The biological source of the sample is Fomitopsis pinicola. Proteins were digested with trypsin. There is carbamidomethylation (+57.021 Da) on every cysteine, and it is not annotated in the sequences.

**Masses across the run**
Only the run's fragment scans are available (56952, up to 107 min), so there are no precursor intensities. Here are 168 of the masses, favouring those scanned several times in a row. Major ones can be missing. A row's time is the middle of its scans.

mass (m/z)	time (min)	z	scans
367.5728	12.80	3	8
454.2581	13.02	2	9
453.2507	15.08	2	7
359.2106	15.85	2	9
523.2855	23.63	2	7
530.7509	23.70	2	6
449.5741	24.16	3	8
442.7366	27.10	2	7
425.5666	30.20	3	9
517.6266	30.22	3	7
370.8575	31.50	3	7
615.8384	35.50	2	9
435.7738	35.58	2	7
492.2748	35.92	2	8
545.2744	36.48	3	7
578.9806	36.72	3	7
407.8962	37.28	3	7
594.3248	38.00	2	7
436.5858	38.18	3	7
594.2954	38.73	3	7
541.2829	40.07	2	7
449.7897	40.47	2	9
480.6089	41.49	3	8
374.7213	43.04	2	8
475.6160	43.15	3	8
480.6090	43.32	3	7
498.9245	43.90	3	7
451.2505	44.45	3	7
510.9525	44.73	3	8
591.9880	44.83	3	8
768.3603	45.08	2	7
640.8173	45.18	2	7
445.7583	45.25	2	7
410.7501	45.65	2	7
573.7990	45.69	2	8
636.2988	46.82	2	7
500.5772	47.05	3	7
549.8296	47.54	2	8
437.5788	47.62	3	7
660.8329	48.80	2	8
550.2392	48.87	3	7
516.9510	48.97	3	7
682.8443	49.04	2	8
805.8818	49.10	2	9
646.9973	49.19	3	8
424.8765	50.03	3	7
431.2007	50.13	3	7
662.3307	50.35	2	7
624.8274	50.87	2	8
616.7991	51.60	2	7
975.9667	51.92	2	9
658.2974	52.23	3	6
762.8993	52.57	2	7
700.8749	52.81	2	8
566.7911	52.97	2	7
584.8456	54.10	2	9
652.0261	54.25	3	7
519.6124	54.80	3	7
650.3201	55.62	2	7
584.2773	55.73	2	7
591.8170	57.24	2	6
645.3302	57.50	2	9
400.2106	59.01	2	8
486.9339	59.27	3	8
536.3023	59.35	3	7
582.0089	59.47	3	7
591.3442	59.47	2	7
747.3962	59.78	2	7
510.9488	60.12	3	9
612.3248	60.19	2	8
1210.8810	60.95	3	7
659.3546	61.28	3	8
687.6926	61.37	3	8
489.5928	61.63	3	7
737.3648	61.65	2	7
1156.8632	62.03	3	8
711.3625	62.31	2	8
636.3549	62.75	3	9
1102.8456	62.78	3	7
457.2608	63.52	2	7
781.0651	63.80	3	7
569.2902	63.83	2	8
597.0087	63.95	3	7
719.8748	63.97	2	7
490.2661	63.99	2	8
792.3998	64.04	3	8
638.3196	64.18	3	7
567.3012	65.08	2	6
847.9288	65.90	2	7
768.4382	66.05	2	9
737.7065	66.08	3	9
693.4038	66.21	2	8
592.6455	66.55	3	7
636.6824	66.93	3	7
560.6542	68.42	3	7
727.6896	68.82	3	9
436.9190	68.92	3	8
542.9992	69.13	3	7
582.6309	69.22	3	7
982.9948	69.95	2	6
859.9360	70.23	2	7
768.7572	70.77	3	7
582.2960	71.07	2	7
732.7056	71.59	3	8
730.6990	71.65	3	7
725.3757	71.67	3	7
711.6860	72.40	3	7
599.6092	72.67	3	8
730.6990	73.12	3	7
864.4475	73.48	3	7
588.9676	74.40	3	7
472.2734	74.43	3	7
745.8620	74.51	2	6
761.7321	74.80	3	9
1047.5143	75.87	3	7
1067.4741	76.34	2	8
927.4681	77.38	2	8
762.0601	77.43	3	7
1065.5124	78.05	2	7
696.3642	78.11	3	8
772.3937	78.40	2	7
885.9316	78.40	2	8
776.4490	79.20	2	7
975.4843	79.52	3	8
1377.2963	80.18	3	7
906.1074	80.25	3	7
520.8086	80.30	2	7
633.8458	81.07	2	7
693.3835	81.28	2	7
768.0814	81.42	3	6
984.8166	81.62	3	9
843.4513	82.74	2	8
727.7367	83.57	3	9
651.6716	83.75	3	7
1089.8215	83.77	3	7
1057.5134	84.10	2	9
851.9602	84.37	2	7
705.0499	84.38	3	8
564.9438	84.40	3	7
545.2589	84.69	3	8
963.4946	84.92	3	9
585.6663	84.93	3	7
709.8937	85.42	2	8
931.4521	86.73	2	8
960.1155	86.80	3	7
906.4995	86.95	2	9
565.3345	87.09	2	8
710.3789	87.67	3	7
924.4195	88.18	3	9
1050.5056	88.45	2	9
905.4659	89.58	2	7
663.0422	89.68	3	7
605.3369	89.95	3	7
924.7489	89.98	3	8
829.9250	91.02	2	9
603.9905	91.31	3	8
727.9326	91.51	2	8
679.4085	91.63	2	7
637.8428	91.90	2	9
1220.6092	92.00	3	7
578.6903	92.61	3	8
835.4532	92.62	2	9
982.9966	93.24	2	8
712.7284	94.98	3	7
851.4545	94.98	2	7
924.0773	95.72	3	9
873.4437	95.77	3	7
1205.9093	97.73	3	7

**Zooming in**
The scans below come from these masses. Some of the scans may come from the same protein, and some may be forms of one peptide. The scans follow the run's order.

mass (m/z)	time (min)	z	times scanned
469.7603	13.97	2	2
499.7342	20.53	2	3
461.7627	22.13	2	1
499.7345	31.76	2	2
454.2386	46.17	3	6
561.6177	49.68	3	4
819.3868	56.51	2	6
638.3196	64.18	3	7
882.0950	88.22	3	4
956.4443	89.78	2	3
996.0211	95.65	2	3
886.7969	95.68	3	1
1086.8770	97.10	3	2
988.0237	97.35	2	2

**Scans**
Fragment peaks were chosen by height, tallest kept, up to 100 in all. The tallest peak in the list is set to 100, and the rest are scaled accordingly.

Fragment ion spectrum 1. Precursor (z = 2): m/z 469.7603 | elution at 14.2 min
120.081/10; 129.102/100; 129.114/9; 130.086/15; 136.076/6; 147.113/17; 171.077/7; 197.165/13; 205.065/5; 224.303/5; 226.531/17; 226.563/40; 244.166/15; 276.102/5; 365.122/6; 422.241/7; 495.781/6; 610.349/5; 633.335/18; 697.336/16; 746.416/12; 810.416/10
What each peak is: y1 (147.113) | y3 (422.241) | y6 (697.336) | y7 (810.416) | y1-H2O (129.102) | y1-NH3 (130.086) | y6-CH4SO (633.335) | y7-CH4SO (746.416) | internal AGM[+15.9949] (276.102) | F immonium (120.081)
Suggested sequence: KLAGM[+15.9949]FQK
ID confidence: high, 99%
Runners-up: none in contention

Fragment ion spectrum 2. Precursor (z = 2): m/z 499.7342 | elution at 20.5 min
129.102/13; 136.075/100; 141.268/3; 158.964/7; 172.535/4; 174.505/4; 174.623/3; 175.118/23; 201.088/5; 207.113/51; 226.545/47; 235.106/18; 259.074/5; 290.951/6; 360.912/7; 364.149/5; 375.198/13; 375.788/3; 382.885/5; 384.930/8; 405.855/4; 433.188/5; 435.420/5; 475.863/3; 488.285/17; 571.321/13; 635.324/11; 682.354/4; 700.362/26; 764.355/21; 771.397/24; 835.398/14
What each peak is: y1 (175.118) | y3 (375.198) | y4 (488.285) | y5 (635.324) | y6 (764.355) | y7 (835.398) | b2 (235.106) | b3 (364.149) | y5-CH4SO (571.321) | y6-CH4SO (700.362) | y7-CH4SO (771.397) | a2 (207.113) | internal AE (201.088) | Y immonium (136.075)
Suggested sequence: YAEM[+15.9949]LAER
ID confidence: high, 99%
Runners-up: none in contention

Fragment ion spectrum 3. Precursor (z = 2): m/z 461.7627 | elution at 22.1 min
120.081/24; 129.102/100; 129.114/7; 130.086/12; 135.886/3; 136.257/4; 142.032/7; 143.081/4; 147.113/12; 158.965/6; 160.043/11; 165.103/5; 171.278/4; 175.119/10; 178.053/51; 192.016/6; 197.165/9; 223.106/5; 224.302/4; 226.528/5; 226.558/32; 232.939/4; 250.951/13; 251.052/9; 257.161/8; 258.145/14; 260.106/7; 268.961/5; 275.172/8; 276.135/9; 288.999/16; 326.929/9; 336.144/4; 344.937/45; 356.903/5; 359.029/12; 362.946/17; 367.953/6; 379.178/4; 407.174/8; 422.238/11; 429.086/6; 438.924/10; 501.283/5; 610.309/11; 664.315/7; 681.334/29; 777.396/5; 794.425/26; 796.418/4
Compared with scan 1, the neutral mass is about 16.00 Da lighter. Shared peaks include scan 1's y1 and y3. Shifted by that mass: that scan's y6 to 681.334, y7 to 794.425.
What each peak is: y1 (147.113) | y2 (275.172) | y3 (422.238) | y5 (610.309) | y6 (681.334) | y7 (794.425) | b5 (501.283) | y1-H2O (129.102) | y1-NH3 (130.086) | y2-H2O (257.161) | y2-NH3 (258.145) | y6-NH3 (664.315) | y7-NH3 (777.396) | internal AGM (260.106) | internal MFQ (407.174) | F immonium (120.081)
Suggested sequence: KLAGMFQK
ID confidence: high, 99%
Runners-up: none in contention

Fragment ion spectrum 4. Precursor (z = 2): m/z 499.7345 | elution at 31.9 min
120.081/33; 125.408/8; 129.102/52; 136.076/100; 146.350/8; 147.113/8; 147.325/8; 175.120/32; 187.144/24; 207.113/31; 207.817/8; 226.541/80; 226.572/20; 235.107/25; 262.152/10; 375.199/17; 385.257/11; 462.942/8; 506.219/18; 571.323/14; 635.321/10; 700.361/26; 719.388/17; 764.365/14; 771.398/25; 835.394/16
The same precursor as scan 2, but 11 min later. Recurring here: scan 2's b2, y1, y3, y5, y6 and y7.
What each peak is: y1 (175.120) | y3 (375.199) | y5 (635.321) | y6 (764.365) | y7 (835.394) | b2 (235.107) | y5-CH4SO (571.323) | y6-CH4SO (700.361) | y7-CH4SO (771.398) | a2 (207.113) | Y immonium (136.076)
Suggested sequence: YAEM[+15.9949]LAER
ID confidence: high, 99%
Runners-up: none in contention

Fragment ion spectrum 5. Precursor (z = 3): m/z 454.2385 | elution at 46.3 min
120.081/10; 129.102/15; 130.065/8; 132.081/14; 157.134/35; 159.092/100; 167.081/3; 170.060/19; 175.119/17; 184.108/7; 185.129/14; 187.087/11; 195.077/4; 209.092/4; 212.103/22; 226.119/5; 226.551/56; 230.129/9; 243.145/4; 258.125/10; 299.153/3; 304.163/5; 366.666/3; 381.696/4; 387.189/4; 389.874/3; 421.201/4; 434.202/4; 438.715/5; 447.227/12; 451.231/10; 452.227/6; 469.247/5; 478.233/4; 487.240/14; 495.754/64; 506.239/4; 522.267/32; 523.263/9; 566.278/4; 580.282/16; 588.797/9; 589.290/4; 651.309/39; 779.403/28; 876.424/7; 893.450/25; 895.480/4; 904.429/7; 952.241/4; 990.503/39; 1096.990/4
What each peak is: y1 (175.119) | y2 (304.163) | y3 (451.231) | y3++ (226.119) | y4 (522.267) | y5 (651.309) | y6 (779.403) | y7 (893.450) | y7++ (447.227) | y8 (990.503) | y8++ (495.754) | y9++ (588.797) | b2 (185.129) | y3-NH3 (434.202) | y6-NH3++ (381.696) | y7-NH3 (876.424) | y7-NH3++ (438.715) | y8-NH3++ (487.240) | y9-NH3++ (580.282) | a2 (157.134) | internal PN-CO (184.108) | internal PN (212.103) | internal AW-CO (230.129) | internal NK (243.145) | internal AW (258.125) | F immonium (120.081) | W immonium (159.092)
Suggested sequence: LAWPNKEAFER
ID confidence: high, 99%
Runners-up: none in contention

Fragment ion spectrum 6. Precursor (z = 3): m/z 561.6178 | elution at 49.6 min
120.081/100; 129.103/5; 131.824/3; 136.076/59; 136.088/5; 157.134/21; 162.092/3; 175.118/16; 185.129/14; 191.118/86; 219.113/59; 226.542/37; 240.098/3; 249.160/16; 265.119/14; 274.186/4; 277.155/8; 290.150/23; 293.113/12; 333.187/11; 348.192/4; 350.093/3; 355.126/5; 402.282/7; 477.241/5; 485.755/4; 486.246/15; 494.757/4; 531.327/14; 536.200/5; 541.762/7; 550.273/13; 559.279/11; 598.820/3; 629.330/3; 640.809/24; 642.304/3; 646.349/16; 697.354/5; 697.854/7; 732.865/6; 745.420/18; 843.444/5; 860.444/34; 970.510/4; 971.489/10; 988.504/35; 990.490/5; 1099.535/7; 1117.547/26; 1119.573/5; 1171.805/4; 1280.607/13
What each peak is: y1 (175.118) | y2 (274.186) | y3 (402.282) | y4 (531.327) | y5 (646.349) | y6 (745.420) | y7 (860.444) | y8 (988.504) | y8++ (494.757) | y9 (1117.547) | y9++ (559.279) | y10 (1280.607) | y10++ (640.809) | y11++ (697.354) | y12++ (732.865) | b2 (219.113) | b3 (290.150) | y5-NH3 (629.330) | y8-H2O (970.510) | y8-NH3 (971.489) | y8-H2O++ (485.755) | y8-NH3++ (486.246) | y9-H2O (1099.535) | y9-H2O++ (550.273) | a2 (191.118) | internal AL-CO (157.134) | internal AL (185.129) | internal LY-CO (249.160) | internal YE-CO (265.119) | internal LY (277.155) | internal YE (293.113) | internal ALY (348.192) | internal YEQD (536.200) | F immonium (120.081) | Y immonium (136.076) | y11++ isotope (697.854)
Suggested sequence: AFALYEQDVDEKVR
ID confidence: high, 99%
Runners-up: none in contention

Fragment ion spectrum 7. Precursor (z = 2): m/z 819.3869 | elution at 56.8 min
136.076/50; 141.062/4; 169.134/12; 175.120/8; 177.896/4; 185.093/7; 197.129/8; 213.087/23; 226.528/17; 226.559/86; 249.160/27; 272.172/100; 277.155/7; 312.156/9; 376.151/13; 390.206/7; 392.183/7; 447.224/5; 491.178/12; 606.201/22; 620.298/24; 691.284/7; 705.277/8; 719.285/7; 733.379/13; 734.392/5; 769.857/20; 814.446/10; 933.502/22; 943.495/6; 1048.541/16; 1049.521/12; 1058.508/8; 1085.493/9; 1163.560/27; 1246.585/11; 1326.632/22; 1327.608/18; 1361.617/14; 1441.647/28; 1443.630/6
What each peak is: y1 (175.120) | y3 (390.206) | y5 (620.298) | y6 (733.379) | y8 (933.502) | y9 (1048.541) | y10 (1163.560) | y11 (1326.632) | y12 (1441.647) | y13++ (769.857) | b2 (197.129) | b3 (312.156) | b6 (705.277) | a2 (169.134) | internal PDY (376.151) | internal PDYD (491.178) | Y immonium (136.076)
Suggested sequence: VPDYDDISITENTR
ID confidence: high, 99%
Runners-up: none in contention

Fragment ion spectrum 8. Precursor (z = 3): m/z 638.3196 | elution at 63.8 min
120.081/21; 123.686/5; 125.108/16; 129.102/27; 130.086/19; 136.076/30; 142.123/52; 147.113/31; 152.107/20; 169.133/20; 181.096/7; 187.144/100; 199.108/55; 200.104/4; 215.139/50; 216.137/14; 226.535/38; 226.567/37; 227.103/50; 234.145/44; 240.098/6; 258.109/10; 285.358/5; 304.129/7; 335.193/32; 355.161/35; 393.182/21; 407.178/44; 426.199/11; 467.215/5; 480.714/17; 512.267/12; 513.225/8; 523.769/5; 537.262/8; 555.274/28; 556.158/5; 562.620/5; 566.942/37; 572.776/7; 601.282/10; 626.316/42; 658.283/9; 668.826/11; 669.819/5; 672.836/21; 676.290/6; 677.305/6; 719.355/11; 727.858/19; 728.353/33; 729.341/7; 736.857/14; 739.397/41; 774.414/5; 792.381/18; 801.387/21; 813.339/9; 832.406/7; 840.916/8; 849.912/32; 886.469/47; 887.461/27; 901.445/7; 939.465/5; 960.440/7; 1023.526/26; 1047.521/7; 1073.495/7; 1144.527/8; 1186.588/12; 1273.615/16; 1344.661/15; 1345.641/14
What each peak is: y1 (147.113) | y2 (234.145) | y3 (335.193) | y5 (555.274) | y6 (626.316) | y7 (739.397) | y8 (886.469) | y9 (1023.526) | y9++ (512.267) | y10 (1186.588) | y11 (1273.615) | y12 (1344.661) | y12++ (672.836) | y13++ (736.857) | y14++ (801.387) | y15++ (849.912) | y15+++ (566.942) | b2 (215.139) | y1-H2O (129.102) | y1-NH3 (130.086) | y2-H2O (216.137) | y5-H2O (537.262) | y13-H2O++ (727.858) | y13-NH3++ (728.353) | y14-H2O++ (792.381) | a2 (187.144) | internal TP-H2O (181.096) | internal TP (199.108) | internal QA (200.104) | internal PE (227.103) | internal EQ-H2O (240.098) | internal EQ (258.109) | internal PEQ (355.161) | internal PEQA (426.199) | internal PEQASY (676.290) | F immonium (120.081) | Y immonium (136.076)
Suggested sequence: LTPEQASYHFLAGYTSK
ID confidence: high, 99%
Runners-up: none in contention

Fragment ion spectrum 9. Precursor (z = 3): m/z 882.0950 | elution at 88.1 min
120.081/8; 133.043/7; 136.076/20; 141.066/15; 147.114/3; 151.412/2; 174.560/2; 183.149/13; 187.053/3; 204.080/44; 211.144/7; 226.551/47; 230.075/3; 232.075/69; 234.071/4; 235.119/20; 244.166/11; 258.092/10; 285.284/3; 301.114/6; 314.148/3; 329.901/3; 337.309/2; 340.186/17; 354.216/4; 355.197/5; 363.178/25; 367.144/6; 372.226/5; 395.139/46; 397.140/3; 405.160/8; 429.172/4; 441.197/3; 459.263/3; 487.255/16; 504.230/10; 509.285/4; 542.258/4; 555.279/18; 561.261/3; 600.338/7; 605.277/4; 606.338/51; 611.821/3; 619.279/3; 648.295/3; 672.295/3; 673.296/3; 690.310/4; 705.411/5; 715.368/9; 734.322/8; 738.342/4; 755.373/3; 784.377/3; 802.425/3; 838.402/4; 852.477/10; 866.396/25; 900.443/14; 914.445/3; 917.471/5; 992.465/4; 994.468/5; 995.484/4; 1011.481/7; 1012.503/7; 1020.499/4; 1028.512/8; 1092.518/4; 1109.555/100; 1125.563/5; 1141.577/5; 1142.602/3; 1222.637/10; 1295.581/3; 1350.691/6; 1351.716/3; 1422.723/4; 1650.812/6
What each peak is: y1 (147.114) | y2 (244.166) | y3 (372.226) | y4 (509.285) | y5 (606.338) | y6 (705.411) | y7 (852.477) | y8 (1012.503) | y9 (1109.555) | y9++ (555.279) | y10 (1222.637) | y10++ (611.821) | y11 (1350.691) | y14 (1650.812) | y17++ (1020.499) | y19++ (1125.563) | b2 (232.075) | b3 (395.139) | b5 (605.277) | b6 (734.322) | b8 (994.468) | y3-H2O (354.216) | y3-NH3 (355.197) | y8-NH3 (995.484) | y9-NH3 (1092.518) | y17-H2O++ (1011.481) | a1 (133.043) | a2 (204.080) | a3 (367.144) | internal PI-CO (183.149) | internal PI (211.144) | internal DN (230.075) | internal PH (235.119) | internal PC (258.092) | internal DNA (301.114) | internal NAQ (314.148) | internal PIE (340.186) | internal PHQ (363.178) | internal PCF (405.160) | internal DNAQ (429.172) | internal PIEF (487.255) | internal PCFV (504.230) | internal PIEFI (600.338) | internal PIEFID (715.368) | internal PCFVPH (738.342) | F immonium (120.081) | Y immonium (136.076)
Suggested sequence: CAYPIEFIDNAQIPCFVPHQPK
ID confidence: high, 99%
Runners-up: none in contention

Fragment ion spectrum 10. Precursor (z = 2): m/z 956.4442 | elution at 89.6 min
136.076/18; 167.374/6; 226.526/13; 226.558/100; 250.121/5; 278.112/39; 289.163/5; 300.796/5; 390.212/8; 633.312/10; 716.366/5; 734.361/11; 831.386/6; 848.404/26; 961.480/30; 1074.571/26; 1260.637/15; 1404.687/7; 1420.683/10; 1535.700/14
What each peak is: y3 (289.163) | y4 (390.212) | y6 (633.312) | y7 (734.361) | y8 (848.404) | y9 (961.480) | y10 (1074.571) | y11 (1260.637) | y12 (1420.683) | y13 (1535.700) | b2 (278.112) | y8-NH3 (831.386) | a2 (250.121) | Y immonium (136.076)
Suggested sequence: YNVDCWLINTGWTGGR
ID confidence: high, 99%
Runners-up: none in contention

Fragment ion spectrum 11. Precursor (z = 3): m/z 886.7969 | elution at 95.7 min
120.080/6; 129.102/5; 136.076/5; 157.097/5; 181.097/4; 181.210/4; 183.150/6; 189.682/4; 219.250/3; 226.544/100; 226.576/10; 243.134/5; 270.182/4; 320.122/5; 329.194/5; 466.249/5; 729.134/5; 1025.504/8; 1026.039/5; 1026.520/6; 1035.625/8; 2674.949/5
What each peak is: y3 (329.194) | y4 (466.249) | y9 (1035.625) | y18++ (1025.504) | b2 (157.097) | b3 (270.182) | a2 (129.102) | F immonium (120.080) | Y immonium (136.076)
Suggested sequence: GVLEPIPTFSTCYSAPFIVLHPGR
ID confidence: fairly high, 90%
Runners-up: none in contention

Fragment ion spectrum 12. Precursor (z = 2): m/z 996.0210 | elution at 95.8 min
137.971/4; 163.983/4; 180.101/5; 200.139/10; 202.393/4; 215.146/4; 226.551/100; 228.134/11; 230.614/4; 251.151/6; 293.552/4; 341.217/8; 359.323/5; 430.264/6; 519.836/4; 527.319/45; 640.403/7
What each peak is: y4 (430.264) | y5 (527.319) | y6 (640.403) | b2 (228.134) | b3 (341.217) | a2 (200.139)
Suggested sequence: NIIM[+15.9949]LTCDAFGVLPPVSK
ID confidence: fairly high, 90%
Runners-up: none in contention

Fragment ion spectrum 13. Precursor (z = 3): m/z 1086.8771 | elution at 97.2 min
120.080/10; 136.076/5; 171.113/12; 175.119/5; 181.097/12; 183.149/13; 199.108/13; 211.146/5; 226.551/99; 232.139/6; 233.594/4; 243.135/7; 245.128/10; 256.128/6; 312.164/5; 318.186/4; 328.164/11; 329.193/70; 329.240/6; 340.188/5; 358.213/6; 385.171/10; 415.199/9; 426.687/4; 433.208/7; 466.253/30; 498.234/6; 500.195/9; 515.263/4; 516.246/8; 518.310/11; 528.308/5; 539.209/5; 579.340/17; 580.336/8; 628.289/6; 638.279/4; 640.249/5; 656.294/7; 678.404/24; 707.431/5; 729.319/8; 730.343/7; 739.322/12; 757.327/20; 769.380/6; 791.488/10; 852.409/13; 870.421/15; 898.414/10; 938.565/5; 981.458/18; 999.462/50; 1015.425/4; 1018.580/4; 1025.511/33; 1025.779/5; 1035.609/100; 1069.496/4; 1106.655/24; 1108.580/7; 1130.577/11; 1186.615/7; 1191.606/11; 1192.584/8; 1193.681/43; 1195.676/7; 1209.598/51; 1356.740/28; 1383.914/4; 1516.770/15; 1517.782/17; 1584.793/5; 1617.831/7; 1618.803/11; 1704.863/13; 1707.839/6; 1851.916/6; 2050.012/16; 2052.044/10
Compared with scan 11, the neutral mass is about 600.24 Da heavier. Shared peaks include scan 11's y3, y4, y9 and y18++. Shifted by that mass: that scan's b2 to 757.327 (b8 here), b3 to 870.421 (b9 here).
What each peak is: y1 (175.119) | y2 (232.139) | y3 (329.193) | y4 (466.253) | y5 (579.340) | y6 (678.404) | y7 (791.488) | y8 (938.565) | y9 (1035.609) | y9++ (518.310) | y10 (1106.655) | y11 (1193.681) | y12 (1356.740) | y13 (1516.770) | y14 (1617.831) | y15 (1704.863) | y16 (1851.916) | y18 (2050.012) | y18++ (1025.511) | y20++ (1130.577) | b2 (199.108) | b3 (256.128) | b8 (757.327) | b9 (870.421) | b10 (999.462) | b12 (1209.598) | y3-NH3 (312.164) | y9-NH3 (1018.580) | b2-H2O (181.097) | b7-H2O (640.249) | b8-H2O (739.322) | b9-H2O (852.409) | b10-H2O (981.458) | b12-H2O (1191.606) | a2 (171.113) | internal LE (243.135) | internal PF (245.128) | internal LEP (340.188) | internal PFI (358.213) | internal PGTE (385.171) | internal PTFS (433.208) | internal PGTED (500.195) | F immonium (120.080) | Y immonium (136.076) | y13 isotope (1517.782)
Suggested sequence: TPGTEDGVLEPIPTFSTCYSAPFIVLHPGR
ID confidence: high, 99%
Runners-up: none in contention

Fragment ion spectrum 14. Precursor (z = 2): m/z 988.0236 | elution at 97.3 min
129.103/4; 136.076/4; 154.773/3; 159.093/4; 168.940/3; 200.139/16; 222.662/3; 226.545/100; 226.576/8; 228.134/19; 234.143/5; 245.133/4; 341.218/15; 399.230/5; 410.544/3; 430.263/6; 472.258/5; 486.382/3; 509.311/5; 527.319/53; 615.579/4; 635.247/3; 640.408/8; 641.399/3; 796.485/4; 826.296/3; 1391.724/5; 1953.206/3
Compared with scan 12, the neutral mass is about 15.99 Da lighter. The peaks in common include scan 12's b2, b3, y4, y5 and y6.
What each peak is: y2 (234.143) | y4 (430.263) | y5 (527.319) | y6 (640.408) | y8 (796.485) | b2 (228.134) | b3 (341.218) | b4 (472.258) | y1-H2O (129.103) | y5-H2O (509.311) | a2 (200.139) | internal IM (245.133)
Suggested sequence: NIIMLTCDAFGVLPPVSK
ID confidence: fairly high, 90%
Runners-up: none in contention

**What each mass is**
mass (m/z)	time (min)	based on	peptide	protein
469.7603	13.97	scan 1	KLAGM[+15.9949]FQK	Phosphoenolpyruvate carboxykinase (ATP) (S8EDA9)
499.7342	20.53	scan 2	YAEM[+15.9949]LAER	Phosphoenolpyruvate carboxykinase (ATP) (S8EDA9)
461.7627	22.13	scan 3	KLAGMFQK	Phosphoenolpyruvate carboxykinase (ATP) (S8EDA9)
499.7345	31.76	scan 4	YAEM[+15.9949]LAER	Phosphoenolpyruvate carboxykinase (ATP) (S8EDA9)
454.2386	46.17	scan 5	LAWPNKEAFER	Phosphoenolpyruvate carboxykinase (ATP) (S8EDA9)
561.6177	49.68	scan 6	AFALYEQDVDEKVR	Phosphoenolpyruvate carboxykinase (ATP) (S8EDA9)
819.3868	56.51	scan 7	VPDYDDISITENTR	Phosphoenolpyruvate carboxykinase (ATP) (S8EDA9)
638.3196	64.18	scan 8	LTPEQASYHFLAGYTSK	Phosphoenolpyruvate carboxykinase (ATP) (S8EDA9)
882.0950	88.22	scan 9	CAYPIEFIDNAQIPCFVPHQPK	Phosphoenolpyruvate carboxykinase (ATP) (S8EDA9)
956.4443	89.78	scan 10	YNVDCWLINTGWTGGR	Phosphoenolpyruvate carboxykinase (ATP) (S8EDA9)
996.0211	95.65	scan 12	NIIM[+15.9949]LTCDAFGVLPPVSK	Phosphoenolpyruvate carboxykinase (ATP) (S8EDA9)
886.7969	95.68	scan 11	GVLEPIPTFSTCYSAPFIVLHPGR	Phosphoenolpyruvate carboxykinase (ATP) (S8EDA9)
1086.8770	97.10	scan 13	TPGTEDGVLEPIPTFSTCYSAPFIVLHPGR	Phosphoenolpyruvate carboxykinase (ATP) (S8EDA9)
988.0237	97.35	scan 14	NIIMLTCDAFGVLPPVSK	Phosphoenolpyruvate carboxykinase (ATP) (S8EDA9)

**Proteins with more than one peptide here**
- Scans 1, 2, 3, 4, 5, 6, 7, 8, 9, 10, 11, 12, 13 and 14: 11 peptides of Phosphoenolpyruvate carboxykinase (ATP) (FOMPIDRAFT_1117902, S8EDA9, Fomitopsis schrenkii). These scans cover residues 338-446, 450-465, 520-530 and 534-555 of its 562 residues.